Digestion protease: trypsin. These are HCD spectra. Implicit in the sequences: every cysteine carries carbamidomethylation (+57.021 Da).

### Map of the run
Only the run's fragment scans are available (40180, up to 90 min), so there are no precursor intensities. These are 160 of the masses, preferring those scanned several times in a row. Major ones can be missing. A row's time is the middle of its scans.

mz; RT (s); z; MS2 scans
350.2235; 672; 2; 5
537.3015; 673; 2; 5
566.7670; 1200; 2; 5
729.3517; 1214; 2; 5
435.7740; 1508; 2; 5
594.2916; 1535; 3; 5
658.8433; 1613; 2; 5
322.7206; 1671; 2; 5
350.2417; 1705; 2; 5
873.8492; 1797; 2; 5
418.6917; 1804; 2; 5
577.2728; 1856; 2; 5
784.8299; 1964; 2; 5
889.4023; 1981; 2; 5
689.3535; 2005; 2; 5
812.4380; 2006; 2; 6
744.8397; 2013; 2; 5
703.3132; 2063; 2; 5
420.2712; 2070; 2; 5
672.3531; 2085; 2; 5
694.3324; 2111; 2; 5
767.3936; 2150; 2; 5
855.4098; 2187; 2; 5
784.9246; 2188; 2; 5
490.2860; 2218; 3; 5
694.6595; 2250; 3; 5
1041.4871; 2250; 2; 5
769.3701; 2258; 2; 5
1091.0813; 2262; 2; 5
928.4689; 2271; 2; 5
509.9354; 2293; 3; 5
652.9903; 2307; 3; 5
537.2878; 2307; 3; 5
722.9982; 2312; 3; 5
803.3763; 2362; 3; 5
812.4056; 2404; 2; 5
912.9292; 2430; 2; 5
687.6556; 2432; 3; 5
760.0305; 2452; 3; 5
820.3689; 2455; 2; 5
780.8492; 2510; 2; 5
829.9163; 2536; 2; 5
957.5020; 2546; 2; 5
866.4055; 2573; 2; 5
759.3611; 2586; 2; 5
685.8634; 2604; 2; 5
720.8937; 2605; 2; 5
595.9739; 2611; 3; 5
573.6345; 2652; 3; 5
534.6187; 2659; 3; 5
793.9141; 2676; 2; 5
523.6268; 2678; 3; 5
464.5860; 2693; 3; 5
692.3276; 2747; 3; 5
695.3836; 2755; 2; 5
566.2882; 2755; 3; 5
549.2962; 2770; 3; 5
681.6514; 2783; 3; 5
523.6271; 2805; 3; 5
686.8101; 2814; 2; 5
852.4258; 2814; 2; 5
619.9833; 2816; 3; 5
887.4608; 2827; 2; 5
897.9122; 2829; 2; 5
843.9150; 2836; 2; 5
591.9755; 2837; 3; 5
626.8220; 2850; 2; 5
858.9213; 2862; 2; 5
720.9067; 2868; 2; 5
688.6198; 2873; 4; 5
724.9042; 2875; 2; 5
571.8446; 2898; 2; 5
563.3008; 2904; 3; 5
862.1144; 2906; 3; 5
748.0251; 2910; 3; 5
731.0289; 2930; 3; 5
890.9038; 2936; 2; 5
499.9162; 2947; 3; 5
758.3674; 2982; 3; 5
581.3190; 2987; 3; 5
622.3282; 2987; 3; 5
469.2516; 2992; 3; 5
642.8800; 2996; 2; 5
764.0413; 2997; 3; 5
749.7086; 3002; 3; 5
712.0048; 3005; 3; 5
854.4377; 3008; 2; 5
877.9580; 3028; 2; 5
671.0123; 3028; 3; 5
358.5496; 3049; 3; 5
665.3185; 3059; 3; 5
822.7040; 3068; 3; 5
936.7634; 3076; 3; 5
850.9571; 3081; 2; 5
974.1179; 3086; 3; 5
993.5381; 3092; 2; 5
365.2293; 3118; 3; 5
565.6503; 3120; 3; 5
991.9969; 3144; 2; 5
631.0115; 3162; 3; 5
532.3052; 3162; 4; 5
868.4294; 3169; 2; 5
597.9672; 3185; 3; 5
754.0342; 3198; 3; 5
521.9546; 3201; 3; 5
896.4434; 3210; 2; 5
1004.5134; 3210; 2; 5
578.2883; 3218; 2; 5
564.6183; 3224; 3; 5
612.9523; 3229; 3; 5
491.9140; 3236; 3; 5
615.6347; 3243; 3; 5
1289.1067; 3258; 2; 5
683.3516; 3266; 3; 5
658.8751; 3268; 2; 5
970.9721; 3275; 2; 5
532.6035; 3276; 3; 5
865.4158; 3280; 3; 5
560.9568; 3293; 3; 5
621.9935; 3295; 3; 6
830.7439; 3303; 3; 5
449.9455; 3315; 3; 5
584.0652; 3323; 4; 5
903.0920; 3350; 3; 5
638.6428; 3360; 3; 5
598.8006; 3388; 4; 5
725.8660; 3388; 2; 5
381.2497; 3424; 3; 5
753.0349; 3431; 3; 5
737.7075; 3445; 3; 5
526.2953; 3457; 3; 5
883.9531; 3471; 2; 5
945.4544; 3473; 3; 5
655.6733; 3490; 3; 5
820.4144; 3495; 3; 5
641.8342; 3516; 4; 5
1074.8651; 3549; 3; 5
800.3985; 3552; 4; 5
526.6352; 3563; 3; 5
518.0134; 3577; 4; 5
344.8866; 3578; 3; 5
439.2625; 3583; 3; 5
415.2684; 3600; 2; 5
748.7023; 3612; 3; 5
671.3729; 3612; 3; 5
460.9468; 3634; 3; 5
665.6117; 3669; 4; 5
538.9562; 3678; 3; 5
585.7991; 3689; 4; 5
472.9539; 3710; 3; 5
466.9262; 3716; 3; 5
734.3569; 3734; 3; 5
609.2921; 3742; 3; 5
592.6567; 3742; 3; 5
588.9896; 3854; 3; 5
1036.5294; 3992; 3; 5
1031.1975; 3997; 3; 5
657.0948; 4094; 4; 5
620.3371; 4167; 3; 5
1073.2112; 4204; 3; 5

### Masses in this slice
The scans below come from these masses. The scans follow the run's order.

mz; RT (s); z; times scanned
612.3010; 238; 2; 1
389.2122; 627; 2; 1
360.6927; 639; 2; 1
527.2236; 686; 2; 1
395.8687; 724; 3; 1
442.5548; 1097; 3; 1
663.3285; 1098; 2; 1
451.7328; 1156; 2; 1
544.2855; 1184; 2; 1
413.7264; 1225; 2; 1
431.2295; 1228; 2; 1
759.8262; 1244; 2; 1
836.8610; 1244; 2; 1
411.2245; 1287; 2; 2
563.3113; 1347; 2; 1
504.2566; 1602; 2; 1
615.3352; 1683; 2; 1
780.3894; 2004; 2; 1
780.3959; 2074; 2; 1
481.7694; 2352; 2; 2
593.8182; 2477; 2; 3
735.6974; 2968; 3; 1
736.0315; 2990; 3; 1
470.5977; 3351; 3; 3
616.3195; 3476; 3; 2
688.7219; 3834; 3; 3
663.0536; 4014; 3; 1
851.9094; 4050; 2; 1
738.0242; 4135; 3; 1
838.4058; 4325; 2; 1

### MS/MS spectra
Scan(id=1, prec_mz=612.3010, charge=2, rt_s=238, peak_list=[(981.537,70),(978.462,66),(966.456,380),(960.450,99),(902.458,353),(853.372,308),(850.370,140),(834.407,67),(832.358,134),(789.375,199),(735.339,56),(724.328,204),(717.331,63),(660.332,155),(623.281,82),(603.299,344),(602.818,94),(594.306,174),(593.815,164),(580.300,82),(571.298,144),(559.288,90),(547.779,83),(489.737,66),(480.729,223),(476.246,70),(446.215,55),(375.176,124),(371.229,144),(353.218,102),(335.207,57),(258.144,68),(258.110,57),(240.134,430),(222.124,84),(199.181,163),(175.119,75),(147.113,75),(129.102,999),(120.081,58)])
Annotation:
175.119: y1 +R
476.246: y4 +ATE
623.281: y5 +M(ox)
724.328: y6 +T
853.372: y7 +E
966.456: y8 +L
547.779: y9²⁺ +K
258.144: b2 +EK
371.229: b3 +L
660.332: y6-CH4SO
789.375: y7-CH4SO
902.458: y8-CH4SO
240.134: b2-H2O
353.218: b3-H2O
580.300: p-CH4SO²⁺
603.299: p-H2O²⁺
Best hit: EKLETM(ox)ATER [0.99]

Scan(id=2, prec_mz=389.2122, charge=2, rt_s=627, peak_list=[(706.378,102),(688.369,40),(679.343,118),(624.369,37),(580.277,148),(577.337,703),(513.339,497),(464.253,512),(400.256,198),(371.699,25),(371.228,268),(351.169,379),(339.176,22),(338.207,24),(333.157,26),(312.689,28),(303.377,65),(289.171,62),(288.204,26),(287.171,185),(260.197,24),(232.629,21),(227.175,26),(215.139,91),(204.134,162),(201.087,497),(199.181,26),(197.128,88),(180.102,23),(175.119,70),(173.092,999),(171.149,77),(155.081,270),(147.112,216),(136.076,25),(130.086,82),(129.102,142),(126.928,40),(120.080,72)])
Annotation:
147.112: y1 +K
204.134: y2 +G
351.169: y3 +M(ox)
464.253: y4 +L
232.629: y4²⁺
577.337: y5 +I
289.171: y5²⁺
706.378: y6 +E
201.087: b2 +AE
129.102: y1-H2O
130.086: y1-NH3
287.171: y3-CH4SO
333.157: y3-H2O
400.256: y4-CH4SO
513.339: y5-CH4SO
688.369: y6-H2O
173.092: a2
199.181: internal IL-CO
227.175: internal IL
Best hit: AEILM(ox)GK [0.99]

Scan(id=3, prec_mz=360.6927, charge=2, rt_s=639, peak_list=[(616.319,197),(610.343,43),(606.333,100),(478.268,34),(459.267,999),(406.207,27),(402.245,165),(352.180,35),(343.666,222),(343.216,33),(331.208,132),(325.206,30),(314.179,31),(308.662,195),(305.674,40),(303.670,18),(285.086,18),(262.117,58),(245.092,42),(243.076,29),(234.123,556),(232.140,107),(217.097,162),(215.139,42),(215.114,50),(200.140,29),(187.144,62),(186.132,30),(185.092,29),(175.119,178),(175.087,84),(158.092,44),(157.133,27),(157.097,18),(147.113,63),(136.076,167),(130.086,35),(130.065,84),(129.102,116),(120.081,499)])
Annotation:
175.119: y1 +R
232.140: y2 +G
331.208: y3 +V
402.245: y4 +A
459.267: y5 +G
606.333: y6 +F
303.670: y6²⁺
262.117: b2 +NF
158.092: y1-NH3
215.114: y2-NH3
314.179: y3-NH3
245.092: b2-NH3
234.123: a2
352.180: p-NH3²⁺
129.102: internal VG-CO
157.097: internal VG
120.081: imm F
Best hit: NFGAVGR [0.95]

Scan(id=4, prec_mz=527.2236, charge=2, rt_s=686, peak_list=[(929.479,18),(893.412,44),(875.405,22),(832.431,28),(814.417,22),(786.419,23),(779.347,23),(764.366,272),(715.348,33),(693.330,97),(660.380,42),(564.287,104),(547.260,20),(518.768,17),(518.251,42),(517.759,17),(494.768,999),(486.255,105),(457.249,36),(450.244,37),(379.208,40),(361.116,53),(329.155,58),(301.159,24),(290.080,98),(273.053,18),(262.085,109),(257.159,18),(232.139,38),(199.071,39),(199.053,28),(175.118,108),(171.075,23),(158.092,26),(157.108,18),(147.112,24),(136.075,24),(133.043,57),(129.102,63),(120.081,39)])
Annotation:
175.118: y1 +R
232.139: y2 +G
379.208: y3 +F
450.244: y4 +A
564.287: y5 +N
693.330: y6 +E
764.366: y7 +A
893.412: y8 +E
290.080: b2 +CE
361.116: b3 +A
157.108: y1-H2O
158.092: y1-NH3
547.260: y5-NH3
875.405: y8-H2O
133.043: a1
262.085: a2
120.081: imm F
Best hit: CEAENAFGR [0.99]

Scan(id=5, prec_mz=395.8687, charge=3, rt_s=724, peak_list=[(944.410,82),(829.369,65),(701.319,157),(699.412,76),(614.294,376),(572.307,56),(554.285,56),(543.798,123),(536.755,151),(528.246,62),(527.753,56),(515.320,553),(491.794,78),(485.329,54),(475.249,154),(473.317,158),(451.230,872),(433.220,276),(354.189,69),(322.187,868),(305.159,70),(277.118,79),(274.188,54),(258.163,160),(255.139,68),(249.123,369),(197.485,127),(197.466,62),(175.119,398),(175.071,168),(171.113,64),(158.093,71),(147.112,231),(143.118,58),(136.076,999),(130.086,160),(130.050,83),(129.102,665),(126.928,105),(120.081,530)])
Annotation:
175.119: y1 +R
322.187: y2 +F
451.230: y3 +E
614.294: y4 +Y
701.319: y5 +S
944.410: y7 +DQ
536.755: y8²⁺ +K
572.307: b5
158.093: y1-NH3
305.159: y2-NH3
433.220: y3-H2O
527.753: y8-H2O²⁺
528.246: y8-NH3²⁺
249.123: internal EF-CO
277.118: internal EF
120.081: imm F
136.076: imm Y
Best hit: LKDQSYEFR [0.99]

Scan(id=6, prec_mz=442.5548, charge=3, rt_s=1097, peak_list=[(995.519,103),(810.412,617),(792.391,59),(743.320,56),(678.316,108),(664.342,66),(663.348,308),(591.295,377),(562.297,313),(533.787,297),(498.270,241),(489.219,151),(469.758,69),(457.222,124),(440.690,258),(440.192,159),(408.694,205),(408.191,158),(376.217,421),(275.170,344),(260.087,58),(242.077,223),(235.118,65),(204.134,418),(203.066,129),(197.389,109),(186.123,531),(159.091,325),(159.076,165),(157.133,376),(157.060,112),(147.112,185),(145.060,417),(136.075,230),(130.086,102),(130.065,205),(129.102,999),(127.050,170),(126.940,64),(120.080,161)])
Annotation:
147.112: y1 +K
204.134: y2 +G
275.170: y3 +A
376.217: y4 +T
562.297: y5 +W
663.348: y6 +T
810.412: y7 +F
469.758: y8²⁺ +K
995.519: y9 +G
498.270: y9²⁺
533.787: y10²⁺ +A
591.295: y11²⁺ +D
145.060: b2 +GS
260.087: b3 +D
129.102: y1-H2O
130.086: y1-NH3
186.123: y2-H2O
127.050: b2-H2O
242.077: b3-H2O
203.066: internal SD
120.080: imm F
159.091: imm W
Best hit: GSDAGKFTWTAGK [0.99]

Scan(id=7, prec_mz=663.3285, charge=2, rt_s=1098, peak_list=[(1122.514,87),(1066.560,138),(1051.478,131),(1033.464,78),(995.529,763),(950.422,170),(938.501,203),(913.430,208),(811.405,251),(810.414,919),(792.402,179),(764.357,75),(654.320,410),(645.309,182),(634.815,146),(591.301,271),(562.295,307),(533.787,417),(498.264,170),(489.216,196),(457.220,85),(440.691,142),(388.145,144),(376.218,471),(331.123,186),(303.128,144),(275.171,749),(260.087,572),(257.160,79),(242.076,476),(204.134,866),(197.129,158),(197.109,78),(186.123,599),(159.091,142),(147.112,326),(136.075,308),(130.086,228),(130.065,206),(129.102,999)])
The same neutral mass as scan 6, at another charge and at about the same time. Recurring here: that scan's y3, y4, y5, y7, y9, y9²⁺, y10²⁺ and y11²⁺.
Annotation:
147.112: y1 +K
204.134: y2 +G
275.171: y3 +A
376.218: y4 +T
562.295: y5 +W
810.414: y7 +FT
938.501: y8 +K
995.529: y9 +G
498.264: y9²⁺
1066.560: y10 +A
533.787: y10²⁺
591.301: y11²⁺ +D
634.815: y12²⁺ +S
260.087: b3 +GSD
331.123: b4 +A
388.145: b5 +G
764.357: b8 +KFT
950.422: b9 +W
1051.478: b10 +T
1122.514: b11 +A
129.102: y1-H2O
130.086: y1-NH3
186.123: y2-H2O
257.160: y3-H2O
792.402: y7-H2O
242.076: b3-H2O
1033.464: b10-H2O
303.128: a4
654.320: p-H2O²⁺
159.091: imm W
Best hit: GSDAGKFTWTAGK [0.99]

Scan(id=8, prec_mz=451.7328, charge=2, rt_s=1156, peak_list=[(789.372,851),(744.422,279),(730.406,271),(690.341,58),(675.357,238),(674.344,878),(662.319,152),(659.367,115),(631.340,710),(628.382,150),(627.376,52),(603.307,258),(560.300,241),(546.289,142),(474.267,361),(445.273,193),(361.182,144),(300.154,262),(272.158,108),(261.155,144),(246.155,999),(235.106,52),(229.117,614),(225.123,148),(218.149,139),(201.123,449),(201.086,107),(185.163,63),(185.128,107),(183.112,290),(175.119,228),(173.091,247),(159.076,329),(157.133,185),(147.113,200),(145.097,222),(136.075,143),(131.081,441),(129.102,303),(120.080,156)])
Annotation:
175.119: y1 +R
246.155: y2 +A
361.182: y3 +D
474.267: y4 +L
603.307: y5 +E
674.344: y6 +A
789.372: y7 +D
229.117: b2 +LD
300.154: b3 +A
201.123: a2
272.158: a3
173.091: internal AE-CO
201.086: internal AE
Best hit: LDAELDAR [0.99]

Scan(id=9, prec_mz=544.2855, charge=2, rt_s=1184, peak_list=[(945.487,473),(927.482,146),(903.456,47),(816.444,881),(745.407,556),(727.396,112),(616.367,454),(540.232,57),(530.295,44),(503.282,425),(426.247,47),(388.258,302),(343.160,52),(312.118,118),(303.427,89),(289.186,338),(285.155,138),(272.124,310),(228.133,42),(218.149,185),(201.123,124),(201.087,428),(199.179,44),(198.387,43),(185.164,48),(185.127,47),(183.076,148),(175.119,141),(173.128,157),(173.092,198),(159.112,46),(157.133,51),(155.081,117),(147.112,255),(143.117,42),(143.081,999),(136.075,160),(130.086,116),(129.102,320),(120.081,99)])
Annotation:
147.112: y1 +K
218.149: y2 +A
289.186: y3 +A
388.258: y4 +V
503.282: y5 +D
616.367: y6 +L
745.407: y7 +E
816.444: y8 +A
945.487: y9 +E
143.081: b2 +AA
272.124: b3 +E
343.160: b4 +A
129.102: y1-H2O
130.086: y1-NH3
201.123: y2-NH3
727.396: y7-H2O
927.482: y9-H2O
173.092: internal AE-CO
183.076: internal AE-H2O
201.087: internal AE
Best hit: AAEAELDVAAK [0.99]

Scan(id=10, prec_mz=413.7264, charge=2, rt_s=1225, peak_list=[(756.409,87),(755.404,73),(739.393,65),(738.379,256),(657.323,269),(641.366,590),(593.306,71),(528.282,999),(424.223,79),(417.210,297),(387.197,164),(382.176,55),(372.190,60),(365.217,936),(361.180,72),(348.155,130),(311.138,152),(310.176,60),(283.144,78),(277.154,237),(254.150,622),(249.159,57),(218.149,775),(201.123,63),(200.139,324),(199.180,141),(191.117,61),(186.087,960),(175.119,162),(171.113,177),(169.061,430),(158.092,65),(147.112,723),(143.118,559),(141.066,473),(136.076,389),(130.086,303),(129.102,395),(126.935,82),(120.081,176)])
Annotation:
147.112: y1 +K
218.149: y2 +A
365.217: y3 +F
528.282: y4 +Y
641.366: y5 +I
755.404: y6 +N
186.087: b2 +AN
129.102: y1-H2O
130.086: y1-NH3
200.139: y2-H2O
201.123: y2-NH3
738.379: y6-NH3
169.061: b2-NH3
158.092: a2
249.159: internal IY-CO
277.154: internal IY
283.144: internal YF-CO
311.138: internal YF
382.176: internal YFA
424.223: internal IYF
120.081: imm F
136.076: imm Y
Best hit: ANIYFAK [0.98]

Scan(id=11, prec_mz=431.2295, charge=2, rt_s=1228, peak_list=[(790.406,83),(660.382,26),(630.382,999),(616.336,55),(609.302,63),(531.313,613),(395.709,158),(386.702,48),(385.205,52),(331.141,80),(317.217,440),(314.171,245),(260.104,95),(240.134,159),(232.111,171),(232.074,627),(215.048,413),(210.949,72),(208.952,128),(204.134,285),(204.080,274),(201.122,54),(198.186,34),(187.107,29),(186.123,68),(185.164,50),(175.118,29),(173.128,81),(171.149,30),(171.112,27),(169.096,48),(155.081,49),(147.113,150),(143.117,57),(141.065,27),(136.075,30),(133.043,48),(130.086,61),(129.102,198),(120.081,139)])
Annotation:
147.113: y1 +K
204.134: y2 +G
317.217: y3 +L
531.313: y5 +VD
630.382: y6 +V
790.406: y7 +C
395.709: y7²⁺
232.074: b2 +AC
331.141: b3 +V
129.102: y1-H2O
130.086: y1-NH3
186.123: y2-H2O
187.107: y2-NH3
386.702: y7-H2O²⁺
204.080: a2
143.117: internal LG-CO
171.112: internal LG
232.111: internal CV-CO
260.104: internal CV
314.171: internal VVD
385.205: internal VDLG
133.043: imm C(cam)
Best hit: ACVVDLGK [0.99]

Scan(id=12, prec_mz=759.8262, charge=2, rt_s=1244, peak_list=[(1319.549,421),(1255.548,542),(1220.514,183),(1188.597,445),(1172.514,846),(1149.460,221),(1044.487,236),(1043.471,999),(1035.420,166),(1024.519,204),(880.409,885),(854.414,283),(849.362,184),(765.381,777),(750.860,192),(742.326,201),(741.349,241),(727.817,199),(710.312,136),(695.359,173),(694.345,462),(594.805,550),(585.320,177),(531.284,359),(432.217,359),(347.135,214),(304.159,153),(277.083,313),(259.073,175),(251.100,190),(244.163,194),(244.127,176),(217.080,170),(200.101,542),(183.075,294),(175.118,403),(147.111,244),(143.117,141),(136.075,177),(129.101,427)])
Annotation:
175.118: y1 +R
304.159: y2 +E
432.217: y3 +Q
531.284: y4 +V
694.345: y5 +Y
765.381: y6 +A
880.409: y7 +D
1043.471: y8 +Y
1172.514: y9 +E
1319.549: y10 +M(ox)
200.101: b2 +AQ
347.135: b3 +M(ox)
1255.548: y10-CH4SO
183.075: b2-NH3
259.073: internal M(ox)E-H2O
277.083: internal M(ox)E
136.075: imm Y
Best hit: AQM(ox)EYDAYVQER [0.90]

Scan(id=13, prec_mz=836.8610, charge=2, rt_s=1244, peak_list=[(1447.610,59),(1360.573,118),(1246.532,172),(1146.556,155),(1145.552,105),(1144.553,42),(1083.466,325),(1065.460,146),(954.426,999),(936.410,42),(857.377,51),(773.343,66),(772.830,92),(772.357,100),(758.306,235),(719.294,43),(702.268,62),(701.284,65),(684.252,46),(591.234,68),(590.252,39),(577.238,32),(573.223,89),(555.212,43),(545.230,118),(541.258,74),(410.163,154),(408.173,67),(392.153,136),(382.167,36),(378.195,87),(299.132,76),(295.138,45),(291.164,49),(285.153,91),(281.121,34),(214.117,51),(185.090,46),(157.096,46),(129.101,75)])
Annotation:
291.164: y3 +SGK
378.195: y4 +S
541.258: y5 +Y
701.284: y6 +C
758.306: y7 +G
857.377: y8 +V
954.426: y9 +P
1083.466: y10 +E
1246.532: y11 +Y
1360.573: y12 +N
1447.610: y13 +S
772.830: y14²⁺ +P
590.252: b6
719.294: b7 +E
129.101: y1-H2O
936.410: y9-H2O
1065.460: y10-H2O
295.138: b4-H2O
410.163: b5-NH3
573.223: b6-NH3
702.268: b7-NH3
157.096: internal VG
185.090: internal PS
281.121: internal PSN-H2O
299.132: internal PSN
577.238: internal PVGCY
591.234: internal PSNYE
Best hit: AGPSNYEPVGCYSSGK [0.90]

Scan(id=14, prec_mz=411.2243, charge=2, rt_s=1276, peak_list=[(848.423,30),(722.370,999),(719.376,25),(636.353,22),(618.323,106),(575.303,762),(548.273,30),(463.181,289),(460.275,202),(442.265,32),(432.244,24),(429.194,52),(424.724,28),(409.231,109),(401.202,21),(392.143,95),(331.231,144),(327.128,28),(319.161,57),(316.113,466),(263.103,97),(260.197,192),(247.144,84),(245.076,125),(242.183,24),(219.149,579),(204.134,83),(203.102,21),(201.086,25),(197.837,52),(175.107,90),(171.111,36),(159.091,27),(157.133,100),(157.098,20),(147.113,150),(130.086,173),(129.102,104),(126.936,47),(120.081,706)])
Annotation:
147.113: y1 +K
260.197: y2 +I
331.231: y3 +A
460.275: y4 +E
575.303: y5 +D
722.370: y6 +F
247.144: b2 +VF
129.102: y1-H2O
130.086: y1-NH3
242.183: y2-H2O
442.265: y4-H2O
219.149: a2
201.086: internal EA
245.076: internal DE
263.103: internal FD
316.113: internal DEA
392.143: internal FDE
429.194: internal DEAI
463.181: internal FDEA
120.081: imm F
Best hit: VFDEAIK [0.99]

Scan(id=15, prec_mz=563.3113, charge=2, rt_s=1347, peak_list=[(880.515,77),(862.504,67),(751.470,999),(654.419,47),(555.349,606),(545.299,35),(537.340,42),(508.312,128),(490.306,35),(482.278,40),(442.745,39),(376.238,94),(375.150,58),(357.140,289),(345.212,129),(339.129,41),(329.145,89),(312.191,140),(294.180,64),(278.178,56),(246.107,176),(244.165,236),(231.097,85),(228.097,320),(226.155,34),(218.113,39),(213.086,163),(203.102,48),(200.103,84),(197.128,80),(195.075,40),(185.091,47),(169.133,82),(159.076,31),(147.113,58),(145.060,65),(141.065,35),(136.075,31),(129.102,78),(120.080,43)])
Annotation:
147.113: y1 +K
244.165: y2 +P
345.212: y3 +T
555.349: y5 +PI
278.178: y5²⁺
654.419: y6 +V
751.470: y7 +P
376.238: y7²⁺
880.515: y8 +E
145.060: b2 +SG
246.107: b3 +T
375.150: b4 +E
129.102: y1-H2O
226.155: y2-H2O
537.340: y5-H2O
862.504: y8-H2O
482.278: y9-H2O²⁺
228.097: b3-H2O
357.140: b4-H2O
218.113: a3
141.065: internal GT-H2O
159.076: internal GT
169.133: internal PV-CO
197.128: internal PV
203.102: internal TE-CO
213.086: internal TE-H2O
231.097: internal TE
294.180: internal PVP
312.191: internal PIT
508.312: internal PVPIT
Best hit: SGTEPVPITPK [0.99]

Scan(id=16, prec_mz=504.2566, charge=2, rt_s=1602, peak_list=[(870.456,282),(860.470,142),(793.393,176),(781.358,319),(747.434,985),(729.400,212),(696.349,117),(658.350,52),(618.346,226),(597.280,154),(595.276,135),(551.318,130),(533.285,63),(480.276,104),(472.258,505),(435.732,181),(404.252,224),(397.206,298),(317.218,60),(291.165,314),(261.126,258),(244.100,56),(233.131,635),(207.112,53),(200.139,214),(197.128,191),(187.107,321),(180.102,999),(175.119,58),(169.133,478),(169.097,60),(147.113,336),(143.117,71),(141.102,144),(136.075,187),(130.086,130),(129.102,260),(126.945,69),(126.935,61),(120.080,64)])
Annotation:
147.113: y1 +K
291.165: y3 +GS
404.252: y4 +L
618.346: y6 +DV
860.470: y8 +LE
261.126: b2 +M(ox)L
129.102: y1-H2O
130.086: y1-NH3
197.128: b2-CH4SO
233.131: a2
472.258: p-CH4SO²⁺
Best hit: M(ox)LEDVLGSK [0.99]

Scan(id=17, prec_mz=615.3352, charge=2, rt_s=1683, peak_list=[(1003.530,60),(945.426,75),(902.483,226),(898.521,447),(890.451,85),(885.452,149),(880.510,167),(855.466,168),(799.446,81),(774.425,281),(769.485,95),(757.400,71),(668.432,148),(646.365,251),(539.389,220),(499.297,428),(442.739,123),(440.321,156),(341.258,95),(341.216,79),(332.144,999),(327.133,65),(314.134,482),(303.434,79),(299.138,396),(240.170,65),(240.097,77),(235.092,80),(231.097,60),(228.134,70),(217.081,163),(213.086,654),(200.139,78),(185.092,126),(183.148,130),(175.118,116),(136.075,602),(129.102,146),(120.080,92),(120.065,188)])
Annotation:
120.065: y1 +T
235.092: y2 +D
332.144: y3 +P
341.258: b3 +KLV
440.321: b4 +V
539.389: b5 +V
668.432: b6 +E
769.485: b7 +T
898.521: b8 +E
217.081: y2-H2O
314.134: y3-H2O
880.510: b8-H2O
185.092: internal PD-CO
213.086: internal PD
231.097: internal ET
Best hit: KLVVVETEPDT [0.99]

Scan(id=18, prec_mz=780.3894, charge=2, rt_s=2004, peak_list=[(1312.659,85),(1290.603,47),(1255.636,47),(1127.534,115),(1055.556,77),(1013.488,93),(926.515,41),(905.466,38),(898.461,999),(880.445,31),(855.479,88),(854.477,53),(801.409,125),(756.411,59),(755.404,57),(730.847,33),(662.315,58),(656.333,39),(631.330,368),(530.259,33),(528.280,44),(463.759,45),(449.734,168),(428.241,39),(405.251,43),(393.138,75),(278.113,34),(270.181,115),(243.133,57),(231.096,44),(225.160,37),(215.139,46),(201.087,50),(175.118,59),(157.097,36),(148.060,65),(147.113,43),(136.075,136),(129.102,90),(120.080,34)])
Annotation:
175.118: y1 +R
801.409: y7
898.461: y8 +P
449.734: y8²⁺
1013.488: y9 +D
1127.534: y10 +N
1290.603: y11 +Y
730.847: y13²⁺ +GL
157.097: b2 +VG
270.181: b3 +L
662.315: b6 +YND
880.445: y8-H2O
530.259: b5-NH3
129.102: a2
201.087: internal EA
278.113: internal YN
393.138: internal YND
136.075: imm Y
Best hit: VGLYNDPPSEEALR [0.99]

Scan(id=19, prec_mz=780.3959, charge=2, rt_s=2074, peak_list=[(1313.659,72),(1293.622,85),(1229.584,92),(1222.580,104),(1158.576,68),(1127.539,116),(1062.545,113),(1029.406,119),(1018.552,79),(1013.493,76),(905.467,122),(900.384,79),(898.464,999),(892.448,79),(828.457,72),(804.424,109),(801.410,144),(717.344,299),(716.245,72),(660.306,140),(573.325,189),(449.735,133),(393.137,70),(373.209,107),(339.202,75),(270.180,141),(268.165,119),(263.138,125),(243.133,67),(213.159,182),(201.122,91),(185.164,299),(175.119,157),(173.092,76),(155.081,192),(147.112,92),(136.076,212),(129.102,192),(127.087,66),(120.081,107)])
The same precursor as scan 18. The peaks in common include scan 18's b3, y1, y7, y8, y8²⁺, y9 and y10.
Annotation:
175.119: y1 +R
801.410: y7
898.464: y8 +P
449.735: y8²⁺
1013.493: y9 +D
1127.539: y10 +N
270.180: b3 +VGL
129.102: a2
136.076: imm Y
Best hit: VGLYNDPPSEEALR [0.90]

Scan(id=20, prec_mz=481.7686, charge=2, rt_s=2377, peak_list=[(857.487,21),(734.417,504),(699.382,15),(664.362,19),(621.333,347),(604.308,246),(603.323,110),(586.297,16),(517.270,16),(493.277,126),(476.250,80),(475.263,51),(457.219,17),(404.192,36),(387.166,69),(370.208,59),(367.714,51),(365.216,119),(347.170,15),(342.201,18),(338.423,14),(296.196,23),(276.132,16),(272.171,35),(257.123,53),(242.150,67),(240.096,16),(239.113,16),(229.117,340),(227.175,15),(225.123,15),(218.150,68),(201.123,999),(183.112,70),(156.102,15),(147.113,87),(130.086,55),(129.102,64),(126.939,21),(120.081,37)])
Annotation:
147.113: y1 +K
218.150: y2 +A
365.216: y3 +F
493.277: y4 +Q
621.333: y5 +Q
734.417: y6 +I
367.714: y6²⁺
229.117: b2 +DL
342.201: b3 +I
129.102: y1-H2O
130.086: y1-NH3
475.263: y4-H2O
476.250: y4-NH3
604.308: y5-NH3
201.123: a2
227.175: internal LI
242.150: internal IQ
257.123: internal QQ
276.132: internal QF
347.170: internal QFA
370.208: internal IQQ
404.192: internal QQF
120.081: imm F
Best hit: DLIQQFAK [0.99]

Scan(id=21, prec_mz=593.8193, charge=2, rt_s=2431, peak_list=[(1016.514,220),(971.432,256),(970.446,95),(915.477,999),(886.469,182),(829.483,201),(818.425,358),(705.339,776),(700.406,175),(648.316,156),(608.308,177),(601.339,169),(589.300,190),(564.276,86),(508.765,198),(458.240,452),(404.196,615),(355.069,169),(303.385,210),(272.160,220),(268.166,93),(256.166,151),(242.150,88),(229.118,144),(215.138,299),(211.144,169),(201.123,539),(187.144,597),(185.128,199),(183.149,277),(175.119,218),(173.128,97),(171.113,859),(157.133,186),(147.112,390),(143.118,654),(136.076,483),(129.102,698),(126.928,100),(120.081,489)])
Annotation:
147.112: y1 +K
404.196: y3 +PC
648.316: y5 +PF
705.339: y6 +G
818.425: y7 +L
915.477: y8 +P
458.240: y8²⁺
1016.514: y9 +T
508.765: y9²⁺
171.113: b2 +AV
272.160: b3 +T
129.102: y1-H2O
143.118: a2
173.128: internal VT-CO
183.149: internal PL-CO
201.123: internal VT
211.144: internal PL
268.166: internal PLG
120.081: imm F
Best hit: AVTPLGPFPCK [0.99]

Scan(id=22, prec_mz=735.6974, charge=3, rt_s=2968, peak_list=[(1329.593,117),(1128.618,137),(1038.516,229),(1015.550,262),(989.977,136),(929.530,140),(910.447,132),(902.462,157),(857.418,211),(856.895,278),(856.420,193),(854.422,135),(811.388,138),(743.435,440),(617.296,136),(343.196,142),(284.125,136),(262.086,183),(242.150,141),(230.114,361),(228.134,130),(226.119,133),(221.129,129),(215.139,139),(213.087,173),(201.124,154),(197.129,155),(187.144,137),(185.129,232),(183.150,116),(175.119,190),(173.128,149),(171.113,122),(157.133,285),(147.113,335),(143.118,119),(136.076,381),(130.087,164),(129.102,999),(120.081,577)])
Annotation:
147.113: y1 +K
811.388: y7
910.447: y8 +V
215.139: b2 +IT
1038.516: b10
129.102: y1-H2O
130.087: y1-NH3
197.129: b2-H2O
187.144: a2
Best hit: ITGTHTEINAEGAVEM(ox)LTSSK [0.90]

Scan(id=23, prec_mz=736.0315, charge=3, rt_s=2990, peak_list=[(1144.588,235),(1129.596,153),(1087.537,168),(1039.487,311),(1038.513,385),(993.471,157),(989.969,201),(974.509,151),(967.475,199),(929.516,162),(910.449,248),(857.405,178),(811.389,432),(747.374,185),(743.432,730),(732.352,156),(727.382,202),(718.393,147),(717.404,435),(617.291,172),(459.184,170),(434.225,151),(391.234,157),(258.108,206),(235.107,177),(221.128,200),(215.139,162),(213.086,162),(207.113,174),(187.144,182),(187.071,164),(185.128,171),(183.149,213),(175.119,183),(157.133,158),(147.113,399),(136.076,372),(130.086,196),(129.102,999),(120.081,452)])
Annotation:
147.113: y1 +K
811.389: y7
910.449: y8 +V
215.139: b2 +IT
967.475: b9
1038.513: b10 +A
129.102: y1-H2O
130.086: y1-NH3
974.509: y10-CH4SO
187.144: a2
258.108: internal AEG
Best hit: ITGTHTEINAEGAVEM(ox)LTSSK as its M+1 isotope [0.90]

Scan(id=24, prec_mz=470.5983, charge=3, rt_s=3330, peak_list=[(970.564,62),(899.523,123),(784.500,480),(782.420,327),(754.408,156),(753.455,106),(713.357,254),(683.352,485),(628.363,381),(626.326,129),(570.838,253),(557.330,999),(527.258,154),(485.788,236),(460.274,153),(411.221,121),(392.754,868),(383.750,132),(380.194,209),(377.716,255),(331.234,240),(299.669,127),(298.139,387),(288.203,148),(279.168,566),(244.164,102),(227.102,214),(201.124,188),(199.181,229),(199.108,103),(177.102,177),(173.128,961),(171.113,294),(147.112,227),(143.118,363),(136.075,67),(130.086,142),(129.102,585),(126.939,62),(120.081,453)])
Annotation:
147.112: y1 +K
331.234: y3 +AL
460.274: y4 +E
557.330: y5 +P
279.168: y5²⁺
628.363: y6 +A
380.194: b3 +LEH
527.258: b4 +F
626.326: b5 +V
683.352: b6 +G
782.420: b7 +V
129.102: y1-H2O
130.086: y1-NH3
298.139: internal APE
411.221: internal PEAL
120.081: imm F
Best hit: LEHFVGVAPEALK [0.99]

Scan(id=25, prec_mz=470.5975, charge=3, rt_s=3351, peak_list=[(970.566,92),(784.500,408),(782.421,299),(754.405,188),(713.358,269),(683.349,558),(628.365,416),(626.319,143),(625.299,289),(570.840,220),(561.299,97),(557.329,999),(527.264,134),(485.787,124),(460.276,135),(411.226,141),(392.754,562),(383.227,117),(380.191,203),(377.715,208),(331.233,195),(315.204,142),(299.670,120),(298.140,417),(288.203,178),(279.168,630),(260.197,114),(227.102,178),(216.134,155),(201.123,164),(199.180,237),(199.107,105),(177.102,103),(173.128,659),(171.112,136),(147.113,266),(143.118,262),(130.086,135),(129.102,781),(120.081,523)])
Same precursor as scan 24 and at about the same time. The peaks in common include scan 24's b6, b7, y1, y3, y4, y5, y5²⁺ and y6.
Annotation:
147.113: y1 +K
260.197: y2 +L
331.233: y3 +A
460.276: y4 +E
557.329: y5 +P
279.168: y5²⁺
628.365: y6 +A
380.191: b3 +LEH
527.264: b4 +F
683.349: b6 +VG
782.421: b7 +V
129.102: y1-H2O
130.086: y1-NH3
143.118: internal VA-CO
171.112: internal VA
199.107: internal PE-CO
227.102: internal PE
298.140: internal APE
411.226: internal PEAL
120.081: imm F
Best hit: LEHFVGVAPEALK [0.99]

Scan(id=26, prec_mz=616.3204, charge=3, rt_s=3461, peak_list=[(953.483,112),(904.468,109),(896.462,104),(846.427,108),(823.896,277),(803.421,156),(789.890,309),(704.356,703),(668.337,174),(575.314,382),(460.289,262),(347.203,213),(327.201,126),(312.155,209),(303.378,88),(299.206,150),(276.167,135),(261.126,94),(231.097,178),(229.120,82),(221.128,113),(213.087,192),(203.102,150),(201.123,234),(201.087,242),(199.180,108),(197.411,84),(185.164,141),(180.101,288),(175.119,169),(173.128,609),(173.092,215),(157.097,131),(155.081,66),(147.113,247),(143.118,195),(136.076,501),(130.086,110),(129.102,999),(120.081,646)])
Annotation:
175.119: y1 +R
276.167: y2 +T
347.203: y3 +A
460.289: y4 +I
575.314: y5 +D
704.356: y6 +E
803.421: y7 +V
904.468: y8 +T
157.097: b2 +GV
327.201: b4 +GI
129.102: a2
299.206: a4
Best hit: GVGIISEGTETVEDIATR [0.99]

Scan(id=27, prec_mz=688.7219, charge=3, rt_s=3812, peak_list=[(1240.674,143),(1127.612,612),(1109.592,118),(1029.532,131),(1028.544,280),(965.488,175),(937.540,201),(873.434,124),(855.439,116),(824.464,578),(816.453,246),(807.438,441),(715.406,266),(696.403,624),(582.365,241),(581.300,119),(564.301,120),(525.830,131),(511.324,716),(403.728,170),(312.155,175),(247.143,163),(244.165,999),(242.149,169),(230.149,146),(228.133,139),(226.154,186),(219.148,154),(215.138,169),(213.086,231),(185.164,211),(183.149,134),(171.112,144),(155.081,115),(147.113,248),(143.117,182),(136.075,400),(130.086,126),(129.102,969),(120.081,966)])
Annotation:
147.113: y1 +K
244.165: y2 +P
511.324: y5 +PGL
582.365: y6 +A
696.403: y7 +N
824.464: y8 +Q
937.540: y9 +I
230.149: b2 +TK
715.406: b7
816.453: b8 +T
1028.544: b10 +PD
1127.612: b11 +V
564.301: b11²⁺
1240.674: b12 +I
129.102: y1-H2O
130.086: y1-NH3
226.154: y2-H2O
807.438: y8-NH3
1109.592: b11-H2O
143.117: internal IG-CO
155.081: internal GP
171.112: internal IG
213.086: internal PD
242.149: internal IQ
312.155: internal PDV
120.081: imm F
Best hit: TKIGPFATPDVIQNAPGLPK [0.99]

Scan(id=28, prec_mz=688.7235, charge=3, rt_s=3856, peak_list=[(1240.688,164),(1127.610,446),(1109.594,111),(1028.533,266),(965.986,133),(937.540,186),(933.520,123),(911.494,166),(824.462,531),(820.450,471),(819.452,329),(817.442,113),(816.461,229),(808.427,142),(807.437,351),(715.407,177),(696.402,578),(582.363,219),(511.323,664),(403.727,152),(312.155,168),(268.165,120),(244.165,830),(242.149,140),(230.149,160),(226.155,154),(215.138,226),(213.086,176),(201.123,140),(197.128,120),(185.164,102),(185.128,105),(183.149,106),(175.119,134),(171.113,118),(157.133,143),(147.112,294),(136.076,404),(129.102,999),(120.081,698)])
Same precursor as scan 27. Shared peaks include that scan's b12, y1, y2, y5, y6, y7, y8 and y9.
Annotation:
147.112: y1 +K
244.165: y2 +P
511.323: y5 +PGL
582.363: y6 +A
696.402: y7 +N
824.462: y8 +Q
937.540: y9 +I
230.149: b2 +TK
715.407: b7
816.461: b8 +T
1028.533: b10 +PD
1127.610: b11 +V
1240.688: b12 +I
129.102: y1-H2O
226.155: y2-H2O
807.437: y8-NH3
1109.594: b11-H2O
817.442: b16-NH3²⁺
171.113: internal IG
213.086: internal PD
242.149: internal IQ
268.165: internal IGP
312.155: internal PDV
120.081: imm F
Best hit: TKIGPFATPDVIQNAPGLPK [0.99]

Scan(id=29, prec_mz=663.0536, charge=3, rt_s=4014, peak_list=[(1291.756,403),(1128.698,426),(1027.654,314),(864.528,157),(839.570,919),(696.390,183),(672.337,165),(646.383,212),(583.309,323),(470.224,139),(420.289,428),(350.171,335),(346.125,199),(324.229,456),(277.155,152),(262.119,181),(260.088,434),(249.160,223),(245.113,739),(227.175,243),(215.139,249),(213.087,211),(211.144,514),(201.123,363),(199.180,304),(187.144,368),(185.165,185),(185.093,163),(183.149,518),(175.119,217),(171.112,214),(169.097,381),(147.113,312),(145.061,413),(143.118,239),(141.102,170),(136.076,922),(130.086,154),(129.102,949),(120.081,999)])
Annotation:
147.113: y1 +K
839.570: y8
420.289: y8²⁺
1027.654: y10 +ST
1128.698: y11 +T
1291.756: y12 +Y
646.383: y12²⁺
145.061: b2 +SG
260.088: b3 +D
470.224: b5 +PL
583.309: b6 +L
696.390: b7 +I
129.102: y1-H2O
130.086: y1-NH3
324.229: internal PLL
136.076: imm Y
Best hit: SGDPLLIYTSTPAVLALKK [0.99]

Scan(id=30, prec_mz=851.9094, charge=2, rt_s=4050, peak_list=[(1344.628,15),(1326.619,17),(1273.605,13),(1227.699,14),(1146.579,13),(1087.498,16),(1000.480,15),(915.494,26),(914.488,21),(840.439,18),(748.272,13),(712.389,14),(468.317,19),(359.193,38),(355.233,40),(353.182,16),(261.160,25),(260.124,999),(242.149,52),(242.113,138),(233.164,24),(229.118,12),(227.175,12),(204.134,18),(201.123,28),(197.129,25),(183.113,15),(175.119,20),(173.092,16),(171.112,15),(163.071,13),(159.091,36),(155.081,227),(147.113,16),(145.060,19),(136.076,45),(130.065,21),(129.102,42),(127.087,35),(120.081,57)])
Annotation:
163.071: y2 +GS
260.124: y3 +P
359.193: y4 +V
242.149: b3 +GAL
355.233: b4 +L
468.317: b5 +L
712.389: b7 +ED
840.439: b8 +Q
1000.480: b9 +C
1087.498: b10 +S
1273.605: b11 +W
1344.628: b12 +A
145.060: y2-H2O
242.113: y3-H2O
1326.619: b12-H2O
127.087: internal PG-CO
155.081: internal PG
171.112: internal AV
197.129: internal VP
227.175: internal LL
159.091: imm W
Best hit: GALLLEDQCSWAVPGS [0.99]

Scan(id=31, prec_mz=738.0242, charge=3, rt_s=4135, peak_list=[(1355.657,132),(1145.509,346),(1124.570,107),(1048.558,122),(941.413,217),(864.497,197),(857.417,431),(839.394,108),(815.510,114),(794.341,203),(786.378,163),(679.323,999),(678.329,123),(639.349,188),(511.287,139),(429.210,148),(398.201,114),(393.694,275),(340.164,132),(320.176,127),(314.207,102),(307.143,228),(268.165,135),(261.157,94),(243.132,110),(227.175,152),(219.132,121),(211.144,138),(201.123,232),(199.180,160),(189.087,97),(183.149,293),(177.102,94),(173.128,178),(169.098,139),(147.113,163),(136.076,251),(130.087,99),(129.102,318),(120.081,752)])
Annotation:
147.113: y1 +K
307.143: y2 +C
679.323: y6
340.164: y6²⁺
794.341: y7 +D
941.413: y8 +F
1145.509: y10 +GF
1355.657: y12 +PL
678.329: y12²⁺
169.098: b2 +PA
398.201: b4 +TQ
511.287: b5 +I
639.349: b7 +GA
786.378: b8 +M(ox)
857.417: b9 +A
1124.570: b12 +PLG
129.102: y1-H2O
130.087: y1-NH3
839.394: b9-H2O
183.149: internal PL-CO
211.144: internal PL
268.165: internal PLG
120.081: imm F
Best hit: PATQIGAM(ox)APLGFFDPAGFCK [0.99]

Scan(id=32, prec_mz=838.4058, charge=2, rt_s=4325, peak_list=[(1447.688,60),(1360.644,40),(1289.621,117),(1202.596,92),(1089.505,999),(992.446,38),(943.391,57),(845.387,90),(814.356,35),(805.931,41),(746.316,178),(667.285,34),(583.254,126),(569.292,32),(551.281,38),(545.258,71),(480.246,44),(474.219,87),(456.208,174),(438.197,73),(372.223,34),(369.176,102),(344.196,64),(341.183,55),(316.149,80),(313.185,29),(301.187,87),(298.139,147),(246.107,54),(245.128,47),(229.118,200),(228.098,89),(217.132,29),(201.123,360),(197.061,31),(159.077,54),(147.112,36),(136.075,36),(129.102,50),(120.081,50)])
Annotation:
147.112: y1 +K
583.254: y4 +CFE
746.316: y5 +Y
845.387: y6 +V
992.446: y7 +F
1089.505: y8 +P
545.258: y8²⁺
1202.596: y9 +L
1289.621: y10 +S
1447.688: y12 +SA
229.118: b2 +DI
316.149: b3 +S
474.219: b5 +AS
129.102: y1-H2O
298.139: b3-H2O
369.176: b4-H2O
456.208: b5-H2O
569.292: b6-H2O
201.123: a2
159.077: internal SA
217.132: internal PF-CO
228.098: internal SAS-H2O
245.128: internal PF
246.107: internal SAS
344.196: internal PFV
814.356: internal PFVYCF
120.081: imm F
136.075: imm Y
Best hit: DISASLPFVYCFEK [0.99]

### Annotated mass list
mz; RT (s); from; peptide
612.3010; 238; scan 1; EKLETM(ox)ATER
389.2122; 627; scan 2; AEILM(ox)GK
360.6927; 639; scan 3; NFGAVGR
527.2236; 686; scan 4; CEAENAFGR
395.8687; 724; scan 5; LKDQSYEFR
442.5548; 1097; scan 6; GSDAGKFTWTAGK
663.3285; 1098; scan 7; GSDAGKFTWTAGK
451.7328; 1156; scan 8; LDAELDAR
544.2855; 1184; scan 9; AAEAELDVAAK
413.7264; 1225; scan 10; ANIYFAK
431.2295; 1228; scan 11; ACVVDLGK
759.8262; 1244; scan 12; AQM(ox)EYDAYVQER
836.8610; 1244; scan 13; AGPSNYEPVGCYSSGK
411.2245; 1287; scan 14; VFDEAIK
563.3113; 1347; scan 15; SGTEPVPITPK
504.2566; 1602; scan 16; M(ox)LEDVLGSK
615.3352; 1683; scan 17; KLVVVETEPDT
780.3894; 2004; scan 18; VGLYNDPPSEEALR
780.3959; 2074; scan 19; VGLYNDPPSEEALR
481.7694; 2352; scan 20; DLIQQFAK
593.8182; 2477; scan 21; AVTPLGPFPCK
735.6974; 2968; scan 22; ITGTHTEINAEGAVEM(ox)LTSSK
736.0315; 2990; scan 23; ITGTHTEINAEGAVEM(ox)LTSSK as its M+1 isotope
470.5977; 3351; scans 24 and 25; LEHFVGVAPEALK
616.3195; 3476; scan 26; GVGIISEGTETVEDIATR
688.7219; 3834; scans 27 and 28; TKIGPFATPDVIQNAPGLPK
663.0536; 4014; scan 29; SGDPLLIYTSTPAVLALKK
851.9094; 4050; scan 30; GALLLEDQCSWAVPGS
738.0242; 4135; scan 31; PATQIGAM(ox)APLGFFDPAGFCK
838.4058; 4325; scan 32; DISASLPFVYCFEK